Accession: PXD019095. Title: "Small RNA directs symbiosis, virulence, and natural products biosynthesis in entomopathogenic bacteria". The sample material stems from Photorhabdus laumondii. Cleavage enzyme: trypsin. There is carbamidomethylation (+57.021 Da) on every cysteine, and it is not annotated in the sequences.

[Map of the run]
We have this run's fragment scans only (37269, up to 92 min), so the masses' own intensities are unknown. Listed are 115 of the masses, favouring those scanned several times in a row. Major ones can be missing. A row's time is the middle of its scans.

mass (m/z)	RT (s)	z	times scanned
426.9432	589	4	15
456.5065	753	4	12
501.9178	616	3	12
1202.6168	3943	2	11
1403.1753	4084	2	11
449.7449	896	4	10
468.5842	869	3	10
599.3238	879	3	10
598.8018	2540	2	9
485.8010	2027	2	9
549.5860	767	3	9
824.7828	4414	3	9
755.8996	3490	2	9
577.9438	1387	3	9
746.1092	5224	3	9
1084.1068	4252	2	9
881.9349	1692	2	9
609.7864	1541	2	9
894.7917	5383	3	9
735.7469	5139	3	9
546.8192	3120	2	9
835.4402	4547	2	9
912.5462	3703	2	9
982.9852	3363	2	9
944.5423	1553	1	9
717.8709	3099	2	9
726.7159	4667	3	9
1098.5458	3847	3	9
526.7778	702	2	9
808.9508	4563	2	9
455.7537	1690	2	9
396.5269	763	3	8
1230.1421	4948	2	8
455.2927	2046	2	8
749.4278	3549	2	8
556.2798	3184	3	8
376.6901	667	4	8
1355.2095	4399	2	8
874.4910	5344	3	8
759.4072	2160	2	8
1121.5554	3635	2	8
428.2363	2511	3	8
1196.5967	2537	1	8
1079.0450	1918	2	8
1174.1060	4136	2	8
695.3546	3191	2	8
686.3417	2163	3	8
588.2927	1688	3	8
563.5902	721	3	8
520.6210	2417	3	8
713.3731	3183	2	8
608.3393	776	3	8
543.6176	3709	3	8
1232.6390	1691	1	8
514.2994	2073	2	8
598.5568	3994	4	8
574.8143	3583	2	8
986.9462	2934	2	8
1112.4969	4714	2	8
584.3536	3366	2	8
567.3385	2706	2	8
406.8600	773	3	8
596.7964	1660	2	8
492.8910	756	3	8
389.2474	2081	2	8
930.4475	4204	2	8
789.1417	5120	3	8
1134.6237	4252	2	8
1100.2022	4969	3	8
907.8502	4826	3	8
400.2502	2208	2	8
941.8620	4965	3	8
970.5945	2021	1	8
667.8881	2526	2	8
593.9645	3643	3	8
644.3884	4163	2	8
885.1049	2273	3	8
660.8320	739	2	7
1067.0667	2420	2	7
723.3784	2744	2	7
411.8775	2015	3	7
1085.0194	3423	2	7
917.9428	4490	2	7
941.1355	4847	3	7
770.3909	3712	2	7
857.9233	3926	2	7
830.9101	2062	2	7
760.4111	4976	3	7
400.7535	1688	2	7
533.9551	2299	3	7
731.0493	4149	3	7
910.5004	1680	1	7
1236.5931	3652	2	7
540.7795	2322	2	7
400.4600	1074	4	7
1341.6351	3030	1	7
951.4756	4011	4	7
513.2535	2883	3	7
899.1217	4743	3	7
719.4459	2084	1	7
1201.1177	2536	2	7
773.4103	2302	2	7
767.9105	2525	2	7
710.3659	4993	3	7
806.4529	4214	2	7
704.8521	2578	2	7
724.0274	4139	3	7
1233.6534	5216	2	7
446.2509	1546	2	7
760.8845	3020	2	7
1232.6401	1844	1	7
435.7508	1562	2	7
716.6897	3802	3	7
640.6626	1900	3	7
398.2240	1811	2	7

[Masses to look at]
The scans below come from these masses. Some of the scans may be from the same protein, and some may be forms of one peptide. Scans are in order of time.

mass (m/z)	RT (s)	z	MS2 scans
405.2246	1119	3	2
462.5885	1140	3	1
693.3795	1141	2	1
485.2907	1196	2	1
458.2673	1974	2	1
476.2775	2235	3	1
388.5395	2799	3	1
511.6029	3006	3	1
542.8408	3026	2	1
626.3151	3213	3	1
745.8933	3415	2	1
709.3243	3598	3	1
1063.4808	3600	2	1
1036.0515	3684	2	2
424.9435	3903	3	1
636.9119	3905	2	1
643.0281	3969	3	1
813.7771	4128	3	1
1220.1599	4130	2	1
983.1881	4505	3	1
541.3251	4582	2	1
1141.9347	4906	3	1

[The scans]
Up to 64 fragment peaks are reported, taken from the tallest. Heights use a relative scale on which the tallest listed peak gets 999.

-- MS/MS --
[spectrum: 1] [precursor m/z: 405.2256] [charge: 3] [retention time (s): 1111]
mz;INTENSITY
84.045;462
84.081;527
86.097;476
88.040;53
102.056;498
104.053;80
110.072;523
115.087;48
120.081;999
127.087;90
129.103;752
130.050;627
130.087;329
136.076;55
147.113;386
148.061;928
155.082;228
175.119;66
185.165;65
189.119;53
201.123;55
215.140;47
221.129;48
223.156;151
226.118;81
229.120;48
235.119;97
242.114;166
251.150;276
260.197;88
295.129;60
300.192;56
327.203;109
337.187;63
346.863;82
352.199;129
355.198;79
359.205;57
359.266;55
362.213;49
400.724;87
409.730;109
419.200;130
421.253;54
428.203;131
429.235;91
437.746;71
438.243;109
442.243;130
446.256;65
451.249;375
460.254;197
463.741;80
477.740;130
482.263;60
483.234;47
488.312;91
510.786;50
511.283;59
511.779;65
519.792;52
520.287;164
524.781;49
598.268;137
Annotated peaks: E-H2O immonium = 84.045; K-NH3 immonium = 84.081; L/I immonium = 86.097; D immonium = 88.040; E immonium = 102.056; M immonium = 104.053; H immonium = 110.072; y1-H2O = 129.103; y1-NH3 = 130.087; y1 = 147.113; a2 = 223.156; b2 = 251.150; y2 = 260.197; y5-NH3(2+) = 300.192; b3 = 352.199; y3 = 359.266; b7-H2O(2+) = 419.200; b7(2+) = 428.203; b8(2+) = 477.740; y8(2+) = 482.263; b4 = 483.234; y4 = 488.312; b5 = 598.268
Candidates, best first:
  HLTMDKEVIK | 0.99

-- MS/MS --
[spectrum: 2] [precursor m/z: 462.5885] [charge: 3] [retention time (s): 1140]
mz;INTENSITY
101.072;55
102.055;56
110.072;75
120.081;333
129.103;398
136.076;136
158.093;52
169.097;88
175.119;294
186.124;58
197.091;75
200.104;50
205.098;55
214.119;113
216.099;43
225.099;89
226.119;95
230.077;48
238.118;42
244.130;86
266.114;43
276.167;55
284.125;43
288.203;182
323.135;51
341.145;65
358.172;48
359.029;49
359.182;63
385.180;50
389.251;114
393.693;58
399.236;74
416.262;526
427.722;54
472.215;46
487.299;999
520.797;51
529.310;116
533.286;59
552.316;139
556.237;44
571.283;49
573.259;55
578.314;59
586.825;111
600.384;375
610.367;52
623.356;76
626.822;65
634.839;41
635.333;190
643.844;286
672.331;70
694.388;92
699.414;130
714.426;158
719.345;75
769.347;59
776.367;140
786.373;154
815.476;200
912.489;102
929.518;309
Annotated peaks: Q immonium = 101.072; y1-NH3 = 158.093; y1 = 175.119; a2 = 186.124; b2-NH3 = 197.091; internal-AQ = 200.104; b2 = 214.119; internal-NT = 216.099; internal-ND = 230.077; internal-DK = 244.130; y2 = 288.203; internal-NDK = 358.172; b7-NH3(2+) = 385.180; b7(2+) = 393.693; y3-NH3 = 399.236; y3 = 416.262; internal-NDKN = 472.215; y4 = 487.299; y9-NH3(2+) = 520.797; y9(2+) = 529.310; b5 = 571.283; y10-NH3(2+) = 578.314; y10(2+) = 586.825; y5 = 600.384; y11-H2O(2+) = 634.839; y11-NH3(2+) = 635.333; y11(2+) = 643.844; b6 = 672.331; y6 = 714.426; b7-NH3 = 769.347; b7 = 786.373; y7 = 815.476; y8-NH3 = 912.489; y8 = 929.518
Candidates, best first:
  VNDKNTNLAQLR | 0.99

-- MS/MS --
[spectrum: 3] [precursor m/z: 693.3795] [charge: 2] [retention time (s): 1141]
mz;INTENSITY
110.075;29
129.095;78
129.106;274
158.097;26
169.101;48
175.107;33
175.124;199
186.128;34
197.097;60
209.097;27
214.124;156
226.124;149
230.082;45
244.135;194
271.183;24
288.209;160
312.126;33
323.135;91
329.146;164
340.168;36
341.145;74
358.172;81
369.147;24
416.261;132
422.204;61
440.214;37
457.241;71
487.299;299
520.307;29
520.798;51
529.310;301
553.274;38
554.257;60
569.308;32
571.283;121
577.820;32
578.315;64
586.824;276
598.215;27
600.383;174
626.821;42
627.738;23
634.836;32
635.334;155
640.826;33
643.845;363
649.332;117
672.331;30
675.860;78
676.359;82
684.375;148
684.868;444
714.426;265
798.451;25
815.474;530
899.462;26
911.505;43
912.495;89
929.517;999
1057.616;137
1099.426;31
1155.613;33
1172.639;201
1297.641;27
The same neutral mass as scan 2, at another charge and at about the same time. The peaks in common include that scan's y4, y5, y6, y7, y8, y9(2+), y10(2+) and y11(2+).
Annotated peaks: b3 = 329.146; internal-NDK = 358.172; y3 = 416.261; b4-NH3 = 440.214; b4 = 457.241; y4 = 487.299; y9-H2O(2+) = 520.307; y9-NH3(2+) = 520.798; y9(2+) = 529.310; b5-H2O = 553.274; b5-NH3 = 554.257; b5 = 571.283; y10-H2O(2+) = 577.820; y10-NH3(2+) = 578.315; y10(2+) = 586.824; y5 = 600.383; y11-H2O(2+) = 634.836; y11-NH3(2+) = 635.334; y11(2+) = 643.845; b6 = 672.331; parent-H2O(2+) = 684.375; parent-NH3(2+) = 684.868; y6 = 714.426; y7-NH3 = 798.451; y7 = 815.474; b8 = 899.462; y8-H2O = 911.505; y8-NH3 = 912.495; y8 = 929.517; y9 = 1057.616; y10-NH3 = 1155.613; y10 = 1172.639
Candidates, best first:
  VNDKNTNLAQLR | 0.99

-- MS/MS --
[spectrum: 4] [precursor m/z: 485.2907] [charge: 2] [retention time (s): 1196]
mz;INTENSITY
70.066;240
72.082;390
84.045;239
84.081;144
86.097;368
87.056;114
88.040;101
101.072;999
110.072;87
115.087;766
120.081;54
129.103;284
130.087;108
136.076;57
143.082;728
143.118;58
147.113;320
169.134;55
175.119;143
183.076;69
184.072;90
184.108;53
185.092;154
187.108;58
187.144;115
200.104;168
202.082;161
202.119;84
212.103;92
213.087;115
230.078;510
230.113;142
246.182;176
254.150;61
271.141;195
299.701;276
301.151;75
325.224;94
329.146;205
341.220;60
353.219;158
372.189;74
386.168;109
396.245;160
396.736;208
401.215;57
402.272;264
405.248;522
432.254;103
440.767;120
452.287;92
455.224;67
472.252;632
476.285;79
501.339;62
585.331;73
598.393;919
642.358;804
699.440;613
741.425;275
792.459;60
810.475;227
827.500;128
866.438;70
Annotated peaks: P immonium = 70.066; V immonium = 72.082; Q-NH3 immonium = 84.045; K-NH3 immonium = 84.081; Q immonium = 101.072; a2 = 115.087; y1-H2O = 129.103; y1-NH3 = 130.087; b2 = 143.082; y1 = 147.113; internal-AQ = 200.104; internal-QT-CO = 202.119; internal-QT-H2O = 212.103; internal-QT = 230.113; y2 = 246.182; internal-PVG = 254.150; b3 = 271.141; y6(2+) = 299.701; internal-AQT = 301.151; y7-H2O(2+) = 341.220; internal-PVGV = 353.219; b4 = 372.189; y4 = 402.272; y8-H2O(2+) = 405.248; y9-H2O(2+) = 440.767; internal-PVGVV = 452.287; parent-H2O(2+) = 476.285; y5 = 501.339; y6 = 598.393; y7 = 699.440; y8-NH3 = 810.475; y8 = 827.500
Candidates, best first:
  AAQTPVGVVK | 0.99
Probably mixed in: NDVGIPAER [z=2] - y1 = 175.119; b2 = 230.078; b3 = 329.146; b4 = 386.168; y4 = 472.252; y5 = 585.331; y6 = 642.358; y7 = 741.425

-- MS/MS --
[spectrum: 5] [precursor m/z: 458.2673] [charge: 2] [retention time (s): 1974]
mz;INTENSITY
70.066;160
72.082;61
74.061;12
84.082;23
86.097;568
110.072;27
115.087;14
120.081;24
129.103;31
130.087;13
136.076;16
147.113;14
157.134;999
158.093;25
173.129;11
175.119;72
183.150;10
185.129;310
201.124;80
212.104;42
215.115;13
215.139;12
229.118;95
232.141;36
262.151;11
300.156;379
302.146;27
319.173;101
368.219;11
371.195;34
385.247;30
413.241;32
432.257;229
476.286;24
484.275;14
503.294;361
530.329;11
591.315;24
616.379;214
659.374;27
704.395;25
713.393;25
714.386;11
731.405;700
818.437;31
Annotated peaks: L/I immonium = 86.097; a2 = 157.134; y1-NH3 = 158.093; internal-LS-CO = 173.129; y1 = 175.119; b2 = 185.129; internal-LS = 201.124; y2-NH3 = 215.115; internal-ID = 229.118; y2 = 232.141; b3 = 300.156; y3-NH3 = 302.146; y3 = 319.173; a4 = 385.247; b4 = 413.241; y4 = 432.257; b5 = 484.275; y5 = 503.294; y6 = 616.379; y7-H2O = 713.393; y7-H2O 13C = 714.386; y7 = 731.405
Candidates, best first:
  AIDLALSGR | 0.99

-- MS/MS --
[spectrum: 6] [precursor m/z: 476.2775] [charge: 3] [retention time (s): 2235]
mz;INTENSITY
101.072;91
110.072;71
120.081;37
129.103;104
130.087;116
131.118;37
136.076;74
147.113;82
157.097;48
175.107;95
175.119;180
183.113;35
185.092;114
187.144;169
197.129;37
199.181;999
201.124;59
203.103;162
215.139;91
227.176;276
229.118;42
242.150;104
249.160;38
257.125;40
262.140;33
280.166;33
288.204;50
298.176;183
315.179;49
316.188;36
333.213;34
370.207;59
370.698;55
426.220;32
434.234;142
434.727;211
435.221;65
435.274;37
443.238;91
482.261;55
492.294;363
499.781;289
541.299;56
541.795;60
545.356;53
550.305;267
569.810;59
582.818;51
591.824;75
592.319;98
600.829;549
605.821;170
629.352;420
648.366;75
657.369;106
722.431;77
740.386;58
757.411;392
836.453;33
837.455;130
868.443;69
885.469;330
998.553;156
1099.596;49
Annotated peaks: Q immonium = 101.072; H immonium = 110.072; F immonium = 120.081; internal-TT-CO = 175.107; y1 = 175.119; internal-TT-H2O = 185.092; internal-LT-CO = 187.144; internal-LT-H2O = 197.129; a2 = 199.181; internal-TT = 203.103; internal-LT = 215.139; b2 = 227.176; internal-LQ = 242.150; internal-QQ = 257.125; y2 = 288.204; internal-LTT-H2O = 298.176; y5(2+) = 315.179; internal-LTT = 316.188; internal-LQQ = 370.207; y6-NH3(2+) = 370.698; y7-NH3(2+) = 434.727; y7-NH3(2+) 13C = 435.221; y3 = 435.274; y7(2+) = 443.238; y4 = 492.294; y8(2+) = 499.781; y9-H2O(2+) = 541.299; y9-NH3(2+) = 541.795; y9(2+) = 550.305; y10-H2O(2+) = 591.824; y10-NH3(2+) = 592.319; y10(2+) = 600.829; y5 = 629.352; y11-H2O(2+) = 648.366; y11(2+) = 657.369; y6-NH3 = 740.386; y6 = 757.411; y7-NH3 = 868.443; y7 = 885.469; y8 = 998.553; y9 = 1099.596
Candidates, best first:
  LLTTLQQHGFIR | 0.99

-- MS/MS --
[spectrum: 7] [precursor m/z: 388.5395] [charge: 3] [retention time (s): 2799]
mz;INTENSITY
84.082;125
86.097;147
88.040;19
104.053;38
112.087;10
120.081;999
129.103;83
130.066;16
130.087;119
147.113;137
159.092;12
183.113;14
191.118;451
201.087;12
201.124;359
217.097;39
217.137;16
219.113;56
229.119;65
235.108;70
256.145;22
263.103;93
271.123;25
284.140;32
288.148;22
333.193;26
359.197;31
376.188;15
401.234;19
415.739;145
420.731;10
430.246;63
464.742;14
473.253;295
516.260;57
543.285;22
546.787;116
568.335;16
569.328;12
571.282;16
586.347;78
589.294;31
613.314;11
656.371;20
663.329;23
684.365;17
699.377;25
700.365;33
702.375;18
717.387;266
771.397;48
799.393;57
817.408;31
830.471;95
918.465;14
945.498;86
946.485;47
Annotated peaks: K-NH3 immonium = 84.082; L/I immonium = 86.097; D immonium = 88.040; M immonium = 104.053; R-NH3 immonium = 112.087; F immonium = 120.081; y1-H2O = 129.103; y1-NH3 = 130.087; y1 = 147.113; W immonium = 159.092; a2 = 191.118; internal-DL-CO = 201.124; b2 = 219.113; internal-DL = 229.119; internal-FD-CO = 235.108; internal-PW-CO = 256.145; internal-FD = 263.103; internal-PW = 284.140; internal-MR = 288.148; y2 = 333.193; y5(2+) = 359.197; internal-FDL = 376.188; internal-LMR = 401.234; y6(2+) = 415.739; y3 = 430.246; y7-NH3(2+) = 464.742; y7(2+) = 473.253; internal-DLMR = 516.260; y8(2+) = 546.787; y4-H2O = 568.335; internal-MRPW = 571.282; y4 = 586.347; y5-NH3 = 700.365; y5 = 717.387; y6 = 830.471; y7 = 945.498
Candidates, best first:
  AFDLMRPWK | 0.99

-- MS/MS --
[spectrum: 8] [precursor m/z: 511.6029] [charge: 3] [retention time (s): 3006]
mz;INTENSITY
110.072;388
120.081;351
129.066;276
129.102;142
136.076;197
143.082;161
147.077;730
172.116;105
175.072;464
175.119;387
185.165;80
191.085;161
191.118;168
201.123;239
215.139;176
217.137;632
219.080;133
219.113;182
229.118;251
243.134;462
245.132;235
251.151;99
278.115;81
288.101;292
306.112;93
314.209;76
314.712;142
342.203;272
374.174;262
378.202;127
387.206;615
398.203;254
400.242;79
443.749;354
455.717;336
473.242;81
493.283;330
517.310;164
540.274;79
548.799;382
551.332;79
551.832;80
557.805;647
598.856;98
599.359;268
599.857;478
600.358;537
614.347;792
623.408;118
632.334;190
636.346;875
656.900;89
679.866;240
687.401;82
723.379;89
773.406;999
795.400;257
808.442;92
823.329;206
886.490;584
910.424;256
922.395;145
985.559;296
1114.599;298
Annotated peaks: H immonium = 110.072; F immonium = 120.081; a2 = 147.077; b2 = 175.072; y1 = 175.119; internal-SM-CO = 191.085; internal-EV-CO = 201.123; internal-IE-CO = 215.139; internal-MI-CO = 217.137; internal-SM = 219.080; internal-EV = 229.118; internal-IE = 243.134; internal-MI = 245.132; internal-LH = 251.151; a3 = 278.115; b3-H2O = 288.101; b3 = 306.112; internal-IEV = 342.203; internal-MIE = 374.174; y6-H2O(2+) = 378.202; y6(2+) = 387.206; y7(2+) = 443.749; internal-MIEV = 473.242; y8(2+) = 493.283; y9-H2O(2+) = 548.799; y9(2+) = 557.805; y10(2+) = 614.347; y5 = 636.346; y12(2+) = 723.379; y6 = 773.406; y7 = 886.490; y8 = 985.559; y9 = 1114.599
Candidates, best first:
  SSMIEVLHSNFIR | 0.99

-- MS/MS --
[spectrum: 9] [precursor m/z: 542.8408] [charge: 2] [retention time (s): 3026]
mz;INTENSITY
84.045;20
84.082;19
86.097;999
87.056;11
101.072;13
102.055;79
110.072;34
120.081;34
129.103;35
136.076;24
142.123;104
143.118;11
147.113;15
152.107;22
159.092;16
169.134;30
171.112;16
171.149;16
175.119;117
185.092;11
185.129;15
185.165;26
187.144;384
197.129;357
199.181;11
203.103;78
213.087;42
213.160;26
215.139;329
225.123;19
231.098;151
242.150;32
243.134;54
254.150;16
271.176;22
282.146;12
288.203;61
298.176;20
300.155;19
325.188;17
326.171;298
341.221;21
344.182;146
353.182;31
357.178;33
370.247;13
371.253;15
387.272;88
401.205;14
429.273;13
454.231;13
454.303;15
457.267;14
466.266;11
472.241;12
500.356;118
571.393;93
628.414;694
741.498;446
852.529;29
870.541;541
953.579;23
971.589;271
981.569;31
Annotated peaks: E-H2O immonium = 84.045; L/I immonium = 86.097; E immonium = 102.055; internal-LG-CO = 143.118; internal-LG = 171.112; y1 = 175.119; internal-AL = 185.129; internal-LV-CO = 185.165; a2 = 187.144; b2-H2O = 197.129; internal-TE-CO = 203.103; internal-TE-H2O = 213.087; internal-LV = 213.160; b2 = 215.139; internal-EL-H2O = 225.123; internal-TE = 231.098; internal-LGA = 242.150; internal-EL = 243.134; y2-NH3 = 271.176; internal-ELG-H2O = 282.146; y2 = 288.203; internal-ELG = 300.155; b3-H2O = 326.171; internal-GALV = 341.221; b3 = 344.182; y3-NH3 = 370.247; y7(2+) = 371.253; y3 = 387.272; internal-TELG = 401.205; a4 = 429.273; b4 = 457.267; y4 = 500.356; y5 = 571.393; y6 = 628.414; y7 = 741.498; y8-H2O = 852.529; y8 = 870.541; y9-H2O = 953.579; y9 = 971.589
Candidates, best first:
  ITELGALVIR | 0.99

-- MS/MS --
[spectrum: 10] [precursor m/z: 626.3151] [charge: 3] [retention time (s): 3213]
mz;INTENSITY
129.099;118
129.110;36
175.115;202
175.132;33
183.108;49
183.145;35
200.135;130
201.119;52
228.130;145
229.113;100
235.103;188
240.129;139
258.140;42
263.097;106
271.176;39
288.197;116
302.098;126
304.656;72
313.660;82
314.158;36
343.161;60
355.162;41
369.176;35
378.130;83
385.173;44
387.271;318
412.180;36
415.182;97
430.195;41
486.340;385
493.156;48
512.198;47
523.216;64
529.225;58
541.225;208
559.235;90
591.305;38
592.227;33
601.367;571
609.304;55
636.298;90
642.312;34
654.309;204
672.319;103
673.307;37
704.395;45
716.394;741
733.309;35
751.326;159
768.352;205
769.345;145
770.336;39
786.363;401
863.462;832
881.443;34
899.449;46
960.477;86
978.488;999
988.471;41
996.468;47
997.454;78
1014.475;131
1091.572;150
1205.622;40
Annotated peaks: none made
Candidates, best first: no reliable match

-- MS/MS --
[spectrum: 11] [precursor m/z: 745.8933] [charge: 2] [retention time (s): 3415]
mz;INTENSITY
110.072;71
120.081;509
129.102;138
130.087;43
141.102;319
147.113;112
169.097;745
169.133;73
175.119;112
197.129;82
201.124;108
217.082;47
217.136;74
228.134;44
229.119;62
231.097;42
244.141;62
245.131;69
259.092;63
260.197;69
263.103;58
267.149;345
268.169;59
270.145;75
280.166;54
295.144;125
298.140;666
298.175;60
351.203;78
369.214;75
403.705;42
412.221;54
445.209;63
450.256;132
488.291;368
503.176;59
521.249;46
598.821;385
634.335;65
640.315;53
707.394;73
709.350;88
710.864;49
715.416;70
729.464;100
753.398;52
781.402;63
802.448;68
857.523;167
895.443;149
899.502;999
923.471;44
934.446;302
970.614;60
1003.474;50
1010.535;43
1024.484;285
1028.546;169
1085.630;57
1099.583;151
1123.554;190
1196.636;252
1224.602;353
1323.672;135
Annotated peaks: F immonium = 120.081; y1-H2O = 129.102; y1-NH3 = 130.087; internal-PA-CO = 141.102; y1 = 147.113; internal-PA = 169.097; internal-FP-CO = 217.136; internal-GGL = 228.134; internal-FP = 245.131; y2 = 260.197; a2 = 267.149; internal-GLP = 268.169; b2 = 295.144; internal-PAE = 298.140; internal-PSGGL = 412.221; internal-FPAE = 445.209; y9(2+) = 450.256; y4 = 488.291; y12(2+) = 598.821; y7 = 715.416; y8 = 802.448; y9 = 899.502; y10-H2O = 1010.535; y10 = 1028.546; y11 = 1099.583; y12 = 1196.636
Candidates, best first:
  FFPAEPSGGLPMIK | 0.99

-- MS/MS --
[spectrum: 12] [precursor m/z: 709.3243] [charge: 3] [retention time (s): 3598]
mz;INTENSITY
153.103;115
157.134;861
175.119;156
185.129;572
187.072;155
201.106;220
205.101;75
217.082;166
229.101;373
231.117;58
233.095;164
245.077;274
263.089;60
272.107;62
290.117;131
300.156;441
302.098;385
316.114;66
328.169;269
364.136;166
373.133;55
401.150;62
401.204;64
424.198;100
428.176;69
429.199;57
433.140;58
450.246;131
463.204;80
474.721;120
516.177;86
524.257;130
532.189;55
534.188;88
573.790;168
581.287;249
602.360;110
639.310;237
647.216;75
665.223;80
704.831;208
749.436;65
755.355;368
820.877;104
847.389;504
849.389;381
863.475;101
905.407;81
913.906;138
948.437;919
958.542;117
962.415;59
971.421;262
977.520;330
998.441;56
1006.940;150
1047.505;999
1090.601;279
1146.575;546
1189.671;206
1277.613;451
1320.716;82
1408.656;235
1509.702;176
Annotated peaks: a2 = 157.134; y1 = 175.119; b2 = 185.129; internal-AD = 187.072; internal-GF = 205.101; internal-DE-CO = 217.082; internal-MV = 231.117; internal-MT = 233.095; internal-DE = 245.077; internal-MM = 263.089; internal-GMT-H2O = 272.107; internal-GMT = 290.117; b3 = 300.156; internal-DEG = 302.098; internal-ADE = 316.114; internal-MTM = 364.136; internal-ADEG = 373.133; a4 = 401.204; y7(2+) = 424.198; b4 = 429.199; internal-DEGM = 433.140; y4 = 450.246; internal-TMMV = 463.204; y8(2+) = 474.721; y9(2+) = 524.257; y10(2+) = 573.790; y5 = 581.287; y11(2+) = 639.310; y12(2+) = 704.831; y13(2+) = 755.355; y14(2+) = 820.877; y7 = 847.389; y15(2+) = 849.389; y16(2+) = 913.906; y8 = 948.437; y17(2+) = 971.421; y18(2+) = 1006.940; y9 = 1047.505; y10 = 1146.575; y11 = 1277.613; y12 = 1408.656; y13 = 1509.702
Candidates, best first:
  LADEGMTMMVVTHEMGFAR | 0.99

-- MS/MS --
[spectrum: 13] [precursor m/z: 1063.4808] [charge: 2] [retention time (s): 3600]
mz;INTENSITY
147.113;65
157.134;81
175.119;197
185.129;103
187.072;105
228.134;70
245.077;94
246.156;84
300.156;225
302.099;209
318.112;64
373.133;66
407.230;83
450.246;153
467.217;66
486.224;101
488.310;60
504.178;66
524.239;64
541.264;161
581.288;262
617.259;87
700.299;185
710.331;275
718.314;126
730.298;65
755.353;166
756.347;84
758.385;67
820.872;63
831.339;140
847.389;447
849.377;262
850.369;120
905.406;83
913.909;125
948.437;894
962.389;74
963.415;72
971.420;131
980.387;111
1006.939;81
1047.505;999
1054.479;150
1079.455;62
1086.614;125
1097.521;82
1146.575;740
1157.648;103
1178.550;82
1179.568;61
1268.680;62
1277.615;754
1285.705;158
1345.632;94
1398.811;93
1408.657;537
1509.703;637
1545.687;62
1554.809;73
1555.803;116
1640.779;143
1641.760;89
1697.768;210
Same neutral mass as scan 12, at another charge and at about the same time. The peaks in common include that scan's y11, y12, y13, y13(2+), y14(2+), y16(2+), y17(2+) and y18(2+).
Annotated peaks: a2 = 157.134; y1 = 175.119; b2 = 185.129; internal-AD = 187.072; internal-DE = 245.077; y2 = 246.156; b3 = 300.156; internal-DEG = 302.099; internal-EGM = 318.112; internal-ADEG = 373.133; y4 = 450.246; b5 = 486.224; y5 = 581.288; b6 = 617.259; b7-H2O = 700.299; y6 = 710.331; b7 = 718.314; y13(2+) = 755.353; y14(2+) = 820.872; b8-H2O = 831.339; y7 = 847.389; y16(2+) = 913.909; y8 = 948.437; y17(2+) = 971.420; b9 = 980.387; y18(2+) = 1006.939; y9 = 1047.505; parent-H2O(2+) = 1054.479; b10 = 1079.455; y10 = 1146.575; y11 = 1277.615; y12 = 1408.657; y13 = 1509.703; b14 = 1545.687; y15 = 1697.768
Candidates, best first:
  LADEGMTMMVVTHEMGFAR | 0.99

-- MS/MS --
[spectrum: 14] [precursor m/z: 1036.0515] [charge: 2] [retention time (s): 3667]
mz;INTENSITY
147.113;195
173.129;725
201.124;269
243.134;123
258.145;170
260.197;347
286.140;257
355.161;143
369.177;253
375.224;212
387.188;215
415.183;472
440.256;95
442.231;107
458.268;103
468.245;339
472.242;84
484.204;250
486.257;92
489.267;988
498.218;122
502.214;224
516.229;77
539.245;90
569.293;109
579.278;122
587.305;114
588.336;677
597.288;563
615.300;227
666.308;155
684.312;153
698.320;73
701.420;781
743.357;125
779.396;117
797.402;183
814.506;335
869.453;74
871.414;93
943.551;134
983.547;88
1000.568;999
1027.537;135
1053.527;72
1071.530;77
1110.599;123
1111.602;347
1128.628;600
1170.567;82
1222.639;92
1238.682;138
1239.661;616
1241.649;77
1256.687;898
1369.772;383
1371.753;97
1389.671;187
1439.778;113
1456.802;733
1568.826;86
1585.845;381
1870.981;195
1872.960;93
Annotated peaks: y1 = 147.113; a2 = 173.129; b2 = 201.124; internal-LE = 243.134; y2 = 260.197; internal-N[+0.9840]GL = 286.140; b4-H2O = 355.161; y3 = 375.224; internal-GLES = 387.188; internal-N[+0.9840]GLE = 415.183; internal-LVND = 442.231; a5 = 458.268; b5-H2O = 468.245; y4-NH3 = 472.242; b5 = 486.257; y4 = 489.267; a6 = 587.305; y5 = 588.336; b6-H2O = 597.288; b6 = 615.300; y6 = 701.420; b8-H2O = 797.402; y7 = 814.506; y8 = 943.551; y9-NH3 = 983.547; y9 = 1000.568; parent-NH3(2+) = 1027.537; b10-H2O = 1053.527; b10 = 1071.530; y10-NH3 = 1111.602; y10 = 1128.628; y11-H2O = 1238.682; y11-NH3 = 1239.661; y11 = 1256.687; y12 = 1369.772; y13-NH3 = 1439.778; y13 = 1456.802; y14-NH3 = 1568.826; y14 = 1585.845; y17 = 1870.981
Candidates, best first:
  TVN[+0.9840]GLESIQQGEILVNDIK | 0.98

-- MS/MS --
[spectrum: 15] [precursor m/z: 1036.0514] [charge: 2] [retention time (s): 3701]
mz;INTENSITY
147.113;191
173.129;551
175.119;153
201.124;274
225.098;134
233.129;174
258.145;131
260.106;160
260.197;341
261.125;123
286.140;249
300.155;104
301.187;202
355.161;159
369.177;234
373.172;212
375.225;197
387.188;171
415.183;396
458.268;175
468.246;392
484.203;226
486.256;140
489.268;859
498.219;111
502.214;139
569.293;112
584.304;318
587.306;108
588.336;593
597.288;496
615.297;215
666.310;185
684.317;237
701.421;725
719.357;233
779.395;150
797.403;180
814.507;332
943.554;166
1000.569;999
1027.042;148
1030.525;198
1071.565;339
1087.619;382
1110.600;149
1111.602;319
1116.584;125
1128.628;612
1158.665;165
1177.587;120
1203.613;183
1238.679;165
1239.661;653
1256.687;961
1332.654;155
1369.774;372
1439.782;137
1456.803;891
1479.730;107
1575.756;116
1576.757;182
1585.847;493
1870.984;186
Same precursor as scan 14. Recurring here: that scan's y8, y9, y10, y11, y12, y13, y14 and y17.
Annotated peaks: y1 = 147.113; a2 = 173.129; b2 = 201.124; y2 = 260.197; internal-N[+0.9840]GL = 286.140; internal-GLE = 300.155; b4-H2O = 355.161; b4 = 373.172; y3 = 375.225; internal-GLES = 387.188; internal-N[+0.9840]GLE = 415.183; a5 = 458.268; b5-H2O = 468.246; b5 = 486.256; y4 = 489.268; a6 = 587.306; y5 = 588.336; b6-H2O = 597.288; b6 = 615.297; b7-H2O = 684.317; y6 = 701.421; b8-H2O = 797.403; y7 = 814.507; y8 = 943.554; y9 = 1000.569; parent-H2O(2+) = 1027.042; y10-NH3 = 1111.602; y10 = 1128.628; y11-H2O = 1238.679; y11-NH3 = 1239.661; y11 = 1256.687; y12 = 1369.774; y13-NH3 = 1439.782; y13 = 1456.803; y14 = 1585.847; y17 = 1870.984
Candidates, best first:
  TVN[+0.9840]GLESIQQGEILVNDIK | 0.98

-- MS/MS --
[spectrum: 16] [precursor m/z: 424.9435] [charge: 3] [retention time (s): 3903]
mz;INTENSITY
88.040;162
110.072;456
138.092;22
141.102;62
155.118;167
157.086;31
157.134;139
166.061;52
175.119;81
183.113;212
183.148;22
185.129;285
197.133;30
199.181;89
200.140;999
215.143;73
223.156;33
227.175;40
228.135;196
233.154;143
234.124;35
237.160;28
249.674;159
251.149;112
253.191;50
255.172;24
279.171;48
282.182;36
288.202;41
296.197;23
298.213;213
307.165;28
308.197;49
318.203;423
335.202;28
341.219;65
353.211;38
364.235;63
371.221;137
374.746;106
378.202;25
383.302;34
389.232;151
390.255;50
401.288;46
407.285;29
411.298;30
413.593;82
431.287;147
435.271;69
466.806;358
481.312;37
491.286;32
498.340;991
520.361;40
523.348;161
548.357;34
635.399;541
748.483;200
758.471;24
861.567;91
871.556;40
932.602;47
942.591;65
Annotated peaks: H immonium = 110.072; internal-LA-CO = 157.134; y1 = 175.119; internal-LA = 185.129; internal-LL-CO = 199.181; a2 = 200.140; internal-IH-CO = 223.156; internal-LL = 227.175; b2 = 228.135; y4(2+) = 249.674; internal-IH = 251.149; y2 = 288.202; internal-LLA = 298.213; y5(2+) = 318.203; b3 = 341.219; internal-LIH = 364.235; y6(2+) = 374.746; y3 = 401.288; internal-LLAL = 411.298; y7(2+) = 431.287; internal-ALIH = 435.271; y8(2+) = 466.806; y4-NH3 = 481.312; y4 = 498.340; y9(2+) = 523.348; y5 = 635.399; y6 = 748.483; y7 = 861.567; y8 = 932.602
Candidates, best first:
  NLLALIHPILR | 0.99

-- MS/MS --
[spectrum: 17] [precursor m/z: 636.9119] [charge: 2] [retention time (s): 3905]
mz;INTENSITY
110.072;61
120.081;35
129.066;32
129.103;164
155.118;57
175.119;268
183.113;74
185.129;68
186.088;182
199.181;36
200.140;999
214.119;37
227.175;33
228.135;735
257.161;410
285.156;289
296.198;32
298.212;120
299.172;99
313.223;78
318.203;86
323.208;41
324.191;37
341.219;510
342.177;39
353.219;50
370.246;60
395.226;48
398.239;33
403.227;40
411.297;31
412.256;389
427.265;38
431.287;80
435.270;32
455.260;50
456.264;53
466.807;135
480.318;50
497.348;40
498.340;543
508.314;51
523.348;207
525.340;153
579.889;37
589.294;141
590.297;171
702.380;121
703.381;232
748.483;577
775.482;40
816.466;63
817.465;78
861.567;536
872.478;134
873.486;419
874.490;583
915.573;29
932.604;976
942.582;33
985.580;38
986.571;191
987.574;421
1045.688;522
Same neutral mass as scan 16, in a different charge state and at about the same time. Recurring here: scan 16's y4, y5(2+), y6, y7, y7(2+), y8, y8(2+) and y9(2+).
Annotated peaks: H immonium = 110.072; y1 = 175.119; internal-LA = 185.129; internal-LL-CO = 199.181; a2 = 200.140; internal-LL = 227.175; b2 = 228.135; internal-LLA = 298.212; a3 = 313.223; y5(2+) = 318.203; b3-H2O = 323.208; b3-NH3 = 324.191; b3 = 341.219; b4-NH3 = 395.226; internal-LLAL = 411.297; b4 = 412.256; y7(2+) = 431.287; internal-ALIH = 435.270; y8(2+) = 466.807; a5 = 497.348; y4 = 498.340; b5-NH3 = 508.314; y9(2+) = 523.348; b5 = 525.340; y10(2+) = 579.889; y6 = 748.483; b7 = 775.482; y7 = 861.567; y8-NH3 = 915.573; y8 = 932.604; y9 = 1045.688
Candidates, best first:
  NLLALIHPILR | 0.99
Probably mixed in: AGGVIGILGELDR [z=2] - b2 = 129.066; b3 = 186.088; b4 = 285.156; b5 = 398.239; y3 = 403.227; b6 = 455.260; y5 = 589.294; y6 = 702.380; y8 = 872.478; y9 = 985.580

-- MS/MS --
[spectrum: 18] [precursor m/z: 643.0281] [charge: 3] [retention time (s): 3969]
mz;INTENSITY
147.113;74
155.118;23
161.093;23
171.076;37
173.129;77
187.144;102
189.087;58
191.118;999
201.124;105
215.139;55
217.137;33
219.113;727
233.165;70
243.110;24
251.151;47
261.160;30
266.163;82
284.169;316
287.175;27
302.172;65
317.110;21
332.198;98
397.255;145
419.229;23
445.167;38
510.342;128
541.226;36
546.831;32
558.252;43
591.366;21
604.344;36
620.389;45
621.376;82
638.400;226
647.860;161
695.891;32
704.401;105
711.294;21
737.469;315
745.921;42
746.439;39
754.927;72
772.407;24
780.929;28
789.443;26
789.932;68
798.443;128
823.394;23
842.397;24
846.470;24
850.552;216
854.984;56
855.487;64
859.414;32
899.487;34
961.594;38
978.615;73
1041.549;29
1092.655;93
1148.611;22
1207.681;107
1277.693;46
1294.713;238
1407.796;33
Annotated peaks: y1 = 147.113; internal-ST-CO = 161.093; internal-ST-H2O = 171.076; internal-LS-CO = 173.129; internal-TL-CO = 187.144; internal-ST = 189.087; a2 = 191.118; internal-LS = 201.124; internal-TL = 215.139; b2 = 219.113; internal-FL-CO = 233.165; internal-NQ = 243.110; internal-LH = 251.151; internal-FL = 261.160; y2-H2O = 266.163; y2 = 284.169; internal-LST = 302.172; internal-SDN = 317.110; b3 = 332.198; y3 = 397.255; b4 = 419.229; internal-SDNQ = 445.167; y4 = 510.342; y9(2+) = 546.831; y10(2+) = 604.344; y5-NH3 = 621.376; y5 = 638.400; y11(2+) = 647.860; y12-NH3(2+) = 695.891; y12(2+) = 704.401; y6 = 737.469; y13-H2O(2+) = 745.921; y13(2+) = 754.927; y14-H2O(2+) = 789.443; y14-NH3(2+) = 789.932; y14(2+) = 798.443; y15-NH3(2+) = 846.470; y7 = 850.552; y15(2+) = 854.984; y15(2+) 13C = 855.487; y8 = 978.615; y9 = 1092.655; y10 = 1207.681; y11-NH3 = 1277.693; y11 = 1294.713; y12 = 1407.796
Candidates, best first:
  AFLSTLSDNQLVQLLHK | 0.99

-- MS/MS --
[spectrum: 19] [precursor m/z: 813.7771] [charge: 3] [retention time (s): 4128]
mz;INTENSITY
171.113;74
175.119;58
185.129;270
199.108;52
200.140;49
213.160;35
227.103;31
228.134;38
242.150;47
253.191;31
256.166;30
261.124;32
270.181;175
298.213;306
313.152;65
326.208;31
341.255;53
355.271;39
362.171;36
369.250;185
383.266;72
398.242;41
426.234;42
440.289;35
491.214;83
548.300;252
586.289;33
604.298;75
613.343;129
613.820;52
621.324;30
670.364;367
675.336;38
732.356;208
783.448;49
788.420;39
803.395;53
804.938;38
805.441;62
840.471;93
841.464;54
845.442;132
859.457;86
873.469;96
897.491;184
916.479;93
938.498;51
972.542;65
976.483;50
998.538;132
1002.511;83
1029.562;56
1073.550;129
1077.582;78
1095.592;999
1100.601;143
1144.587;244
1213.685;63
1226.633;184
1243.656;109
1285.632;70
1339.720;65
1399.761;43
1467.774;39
Annotated peaks: y1 = 175.119; b2 = 185.129; internal-PT = 199.108; internal-NI-CO = 200.140; internal-NI = 228.134; internal-LQ = 242.150; internal-PY = 261.124; b3 = 298.213; internal-PTGG = 313.152; a4 = 341.255; internal-PYT = 362.171; b4 = 369.250; internal-PTGGI = 426.234; internal-PYTE = 491.214; y11(2+) = 548.300; internal-PYTEL = 604.298; y5 = 613.343; y12(2+) = 613.820; y6 = 670.364; internal-PYTELQ = 732.356; y7 = 783.448; y8 = 840.471; y8 13C = 841.464; b8 = 859.457; y9 = 897.491; b9 = 972.542; y10 = 998.538; y11-H2O = 1077.582; y11 = 1095.592; b10 = 1100.601; b11 = 1213.685; y12 = 1226.633; y13 = 1339.720; y14 = 1467.774
Candidates, best first:
  AILAPYTELQIMPTGGIGPNNIR | 0.99
Probably mixed in: IGVLVAAEGANEELIK [z=2] - b2 = 171.113; b3 = 270.181; b4 = 383.266; y8 = 873.469; y9 = 1002.511; y10 = 1073.550; y11 = 1144.587; y12 = 1243.656

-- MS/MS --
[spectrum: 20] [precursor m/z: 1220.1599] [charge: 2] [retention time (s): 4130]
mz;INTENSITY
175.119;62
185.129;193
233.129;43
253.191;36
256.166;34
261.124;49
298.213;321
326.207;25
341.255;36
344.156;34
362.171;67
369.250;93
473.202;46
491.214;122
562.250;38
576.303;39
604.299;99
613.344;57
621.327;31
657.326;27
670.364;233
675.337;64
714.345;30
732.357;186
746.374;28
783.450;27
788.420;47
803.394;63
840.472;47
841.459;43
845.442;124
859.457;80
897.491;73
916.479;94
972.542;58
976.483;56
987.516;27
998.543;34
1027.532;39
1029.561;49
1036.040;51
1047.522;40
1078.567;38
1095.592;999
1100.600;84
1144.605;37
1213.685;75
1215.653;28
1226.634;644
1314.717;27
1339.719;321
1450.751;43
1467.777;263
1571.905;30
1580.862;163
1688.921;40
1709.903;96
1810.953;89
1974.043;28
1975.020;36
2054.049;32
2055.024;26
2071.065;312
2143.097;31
Same neutral mass as scan 19, at another charge and at about the same time. Recurring here: that scan's y7, y8, y9, y10, y11, y12, y13 and y14.
Annotated peaks: y1 = 175.119; b2 = 185.129; internal-PY-CO = 233.129; internal-PY = 261.124; b3 = 298.213; a4 = 341.255; internal-PYT-H2O = 344.156; internal-PYT = 362.171; b4 = 369.250; internal-PYTE = 491.214; internal-PYTEL = 604.299; y5 = 613.344; y6 = 670.364; internal-PYTELQ = 732.357; y7 = 783.450; y8 = 840.472; b8 = 859.457; y9 = 897.491; b9 = 972.542; y18(2+) = 987.516; y10 = 998.543; y19-NH3(2+) = 1027.532; y19(2+) = 1036.040; y11-NH3 = 1078.567; y11 = 1095.592; b10 = 1100.600; b11 = 1213.685; y12 = 1226.634; y13 = 1339.719; y14-NH3 = 1450.751; y14 = 1467.777; y15 = 1580.862; y16 = 1709.903; y17 = 1810.953; y19-NH3 = 2054.049; y19-NH3 13C = 2055.024; y19 = 2071.065
Candidates, best first:
  AILAPYTELQIMPTGGIGPNNIR | 0.99

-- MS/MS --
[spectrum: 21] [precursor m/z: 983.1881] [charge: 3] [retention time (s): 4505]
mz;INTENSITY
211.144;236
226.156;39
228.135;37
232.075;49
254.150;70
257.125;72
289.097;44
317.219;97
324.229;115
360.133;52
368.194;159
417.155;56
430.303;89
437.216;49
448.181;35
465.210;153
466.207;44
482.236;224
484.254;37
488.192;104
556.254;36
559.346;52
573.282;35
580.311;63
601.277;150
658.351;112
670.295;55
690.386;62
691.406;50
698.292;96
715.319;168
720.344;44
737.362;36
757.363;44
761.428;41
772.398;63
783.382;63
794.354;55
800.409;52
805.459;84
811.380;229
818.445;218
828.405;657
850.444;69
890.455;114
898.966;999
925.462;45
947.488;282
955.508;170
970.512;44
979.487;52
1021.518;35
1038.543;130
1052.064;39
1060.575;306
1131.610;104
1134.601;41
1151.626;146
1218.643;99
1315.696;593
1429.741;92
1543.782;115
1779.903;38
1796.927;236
Annotated peaks: internal-IP = 211.144; internal-LN = 228.135; b2 = 232.075; internal-PGV = 254.150; internal-QQ = 257.125; internal-CQ = 289.097; y3 = 317.219; internal-IPI = 324.229; b3 = 360.133; internal-PGVN = 368.194; internal-CQQ = 417.155; y4 = 430.303; internal-PGVNN = 482.236; internal-QQLN = 484.254; b4 = 488.192; y5 = 559.346; a5 = 573.282; b5 = 601.277; y13(2+) = 658.351; y6 = 690.386; b6-NH3 = 698.292; b6 = 715.319; y7 = 761.428; y15(2+) = 772.398; a7 = 800.409; b7-NH3 = 811.380; y8 = 818.445; b7 = 828.405; y17(2+) = 850.444; y18-NH3(2+) = 890.455; y18(2+) = 898.966; b8 = 925.462; y9 = 947.488; y19(2+) = 955.508; b9-NH3 = 1021.518; b9 = 1038.543; y21-NH3(2+) = 1052.064; y10 = 1060.575; y11 = 1131.610; b10-NH3 = 1134.601; b10 = 1151.626; y12 = 1218.643; y13 = 1315.696; y14 = 1429.741; y15 = 1543.782; y18-NH3 = 1779.903; y18 = 1796.927
Candidates, best first:
  ACQQLNIPIIPGVNNPSAIEGAMELGLK | 0.99

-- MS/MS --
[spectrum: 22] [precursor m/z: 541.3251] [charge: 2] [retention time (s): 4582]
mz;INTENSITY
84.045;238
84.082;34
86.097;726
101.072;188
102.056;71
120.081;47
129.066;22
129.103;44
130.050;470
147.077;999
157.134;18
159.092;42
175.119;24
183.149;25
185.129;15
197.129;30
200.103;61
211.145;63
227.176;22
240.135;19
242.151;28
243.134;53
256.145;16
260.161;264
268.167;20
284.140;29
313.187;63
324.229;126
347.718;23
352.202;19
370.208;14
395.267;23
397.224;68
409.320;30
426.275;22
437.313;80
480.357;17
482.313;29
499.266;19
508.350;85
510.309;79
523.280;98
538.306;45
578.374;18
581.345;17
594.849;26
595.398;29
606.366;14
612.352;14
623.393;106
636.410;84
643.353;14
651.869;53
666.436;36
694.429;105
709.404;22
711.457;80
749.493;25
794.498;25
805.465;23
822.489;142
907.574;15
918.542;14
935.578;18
Annotated peaks: Q-NH3 immonium = 84.045; L/I immonium = 86.097; Q immonium = 101.072; y1-H2O = 129.066; y1-NH3 = 130.050; y1 = 147.077; internal-LA-CO = 157.134; W immonium = 159.092; internal-PL-CO = 183.149; internal-LA = 185.129; internal-AQ = 200.103; internal-PL = 211.145; internal-LL = 227.176; y2-H2O = 242.151; y2-NH3 = 243.134; a2 = 256.145; y2 = 260.161; b2 = 284.140; internal-LAQ = 313.187; internal-PLL = 324.229; y3-H2O = 370.208; b3 = 397.224; internal-LLAQ = 426.275; internal-PLLL = 437.313; a4 = 482.313; internal-PLLLA = 508.350; b4 = 510.309; a5 = 595.398; b5 = 623.393; internal-PLLLAQ = 636.410; a6 = 666.436; b6 = 694.429; a7 = 794.498; b7-NH3 = 805.465; b7 = 822.489; a8 = 907.574; b8-NH3 = 918.542; b8 = 935.578
Candidates, best first:
  WPLLLAQLQ | 0.99

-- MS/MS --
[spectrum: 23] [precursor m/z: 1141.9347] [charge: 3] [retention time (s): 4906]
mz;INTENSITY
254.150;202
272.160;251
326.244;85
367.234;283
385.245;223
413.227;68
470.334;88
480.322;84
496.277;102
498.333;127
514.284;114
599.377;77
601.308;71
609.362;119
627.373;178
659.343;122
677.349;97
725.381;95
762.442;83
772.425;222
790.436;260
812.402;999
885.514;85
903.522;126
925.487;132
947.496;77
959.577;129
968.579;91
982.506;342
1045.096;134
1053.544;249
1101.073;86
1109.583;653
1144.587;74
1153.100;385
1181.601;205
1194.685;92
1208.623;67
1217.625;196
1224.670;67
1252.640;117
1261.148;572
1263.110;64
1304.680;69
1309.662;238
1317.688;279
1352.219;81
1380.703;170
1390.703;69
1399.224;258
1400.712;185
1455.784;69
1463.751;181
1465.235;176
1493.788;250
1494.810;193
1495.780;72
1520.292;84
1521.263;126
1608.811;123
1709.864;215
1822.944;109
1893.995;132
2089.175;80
Annotated peaks: b3-H2O = 254.150; b3 = 272.160; b4-H2O = 367.234; b4 = 385.245; y3 = 413.227; a5 = 470.334; b5-H2O = 480.322; b5 = 498.333; a6 = 599.377; y5 = 601.308; b6-H2O = 609.362; b6 = 627.373; a7 = 762.442; b7-H2O = 772.425; b7 = 790.436; y7 = 812.402; b8-H2O = 885.514; b8 = 903.522; y8 = 925.487; y18(2+) = 947.496; y9 = 982.506; y10 = 1053.544; y22-NH3(2+) = 1101.073; y22(2+) = 1109.583; y23-NH3(2+) = 1144.587; y23(2+) = 1153.100; y11 = 1181.601; y24-H2O(2+) = 1208.623; y24(2+) = 1217.625; y25-NH3(2+) = 1252.640; y25(2+) = 1261.148; y12 = 1309.662; y26(2+) = 1317.688; y13 = 1380.703; y27-NH3(2+) = 1390.703; y27(2+) = 1399.224; y28(2+) = 1463.751; y14 = 1493.788; y14 13C = 1494.810; y29(2+) = 1520.292; y15 = 1608.811; y16 = 1709.864; y17 = 1822.944; y18 = 1893.995
Candidates, best first:
  GLTLLEYISESPGGIALTDLAQQAGLPNSTTHR | 0.99

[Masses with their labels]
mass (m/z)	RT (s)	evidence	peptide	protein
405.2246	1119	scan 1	HLTMDKEVIK	Precorrin-3B C(17)-methyltransferase (A0A6L9JIR7)
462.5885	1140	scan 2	VNDKNTNLAQLR	ATP-binding cassette domain-containing protein (A0A6L9JNT6)
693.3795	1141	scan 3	VNDKNTNLAQLR	ATP-binding cassette domain-containing protein (A0A6L9JNT6)
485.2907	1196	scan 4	AAQTPVGVVK	Precorrin-3B C(17)-methyltransferase (A0A6L9JIR7)
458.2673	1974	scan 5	AIDLALSGR	Precorrin-3B C(17)-methyltransferase (A0A6L9JIR7)
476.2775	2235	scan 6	LLTTLQQHGFIR	iclR
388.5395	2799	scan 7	AFDLMRPWK	Precorrin-3B C(17)-methyltransferase (A0A6L9JIR7)
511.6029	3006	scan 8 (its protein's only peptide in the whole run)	SSMIEVLHSNFIR	oppB (rests on one peptide)
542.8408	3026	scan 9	ITELGALVIR	iclR
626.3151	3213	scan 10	unknown	-
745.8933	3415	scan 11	FFPAEPSGGLPMIK	eda
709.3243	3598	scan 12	LADEGMTMMVVTHEMGFAR	ATP-binding cassette domain-containing protein (A0A6L9JNT6)
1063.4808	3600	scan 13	LADEGMTMMVVTHEMGFAR	ATP-binding cassette domain-containing protein (A0A6L9JNT6)
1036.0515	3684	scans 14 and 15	TVN[+0.9840]GLESIQQGEILVNDIK	ATP-binding cassette domain-containing protein (A0A6L9JNT6)
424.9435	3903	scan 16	NLLALIHPILR	iclR
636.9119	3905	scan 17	NLLALIHPILR	iclR
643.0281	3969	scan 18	AFLSTLSDNQLVQLLHK	iclR
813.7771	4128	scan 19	AILAPYTELQIMPTGGIGPNNIR	eda
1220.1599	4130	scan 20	AILAPYTELQIMPTGGIGPNNIR	eda
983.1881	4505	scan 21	ACQQLNIPIIPGVNNPSAIEGAMELGLK	eda
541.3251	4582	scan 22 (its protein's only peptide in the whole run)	WPLLLAQLQ	slmA (rests on one peptide)
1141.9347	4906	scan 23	GLTLLEYISESPGGIALTDLAQQAGLPNSTTHR	iclR

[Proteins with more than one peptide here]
- Scans 1, 4, 5 and 7: 4 peptides of Precorrin-3B C(17)-methyltransferase (GPY51_10610, A0A6L9JIR7). These scans cover residues 41-50, 63-71 and 173-191 of its 241 residues.
- Scans 2, 3, 12, 13, 14 and 15: 3 peptides of ATP-binding cassette domain-containing protein (GPY51_11855, A0A6L9JNT6). These scans cover residues 46-76 and 182-200 of its 241 residues.
- Scans 6, 9, 16, 17, 18 and 23: 5 peptides of Glyoxylate bypass operon transcriptional repressor IclR (iclR, A0A6L9JV07). These scans cover residues 32-76, 102-112, 166-182 and 254-263 of its 276 residues.
- Scans 11, 19, 20 and 21: 3 peptides of 2-dehydro-3-deoxy-phosphogluconate aldolase (eda, A0A6L9JL46). These scans cover residues 99-126 and 130-166 of its 209 residues.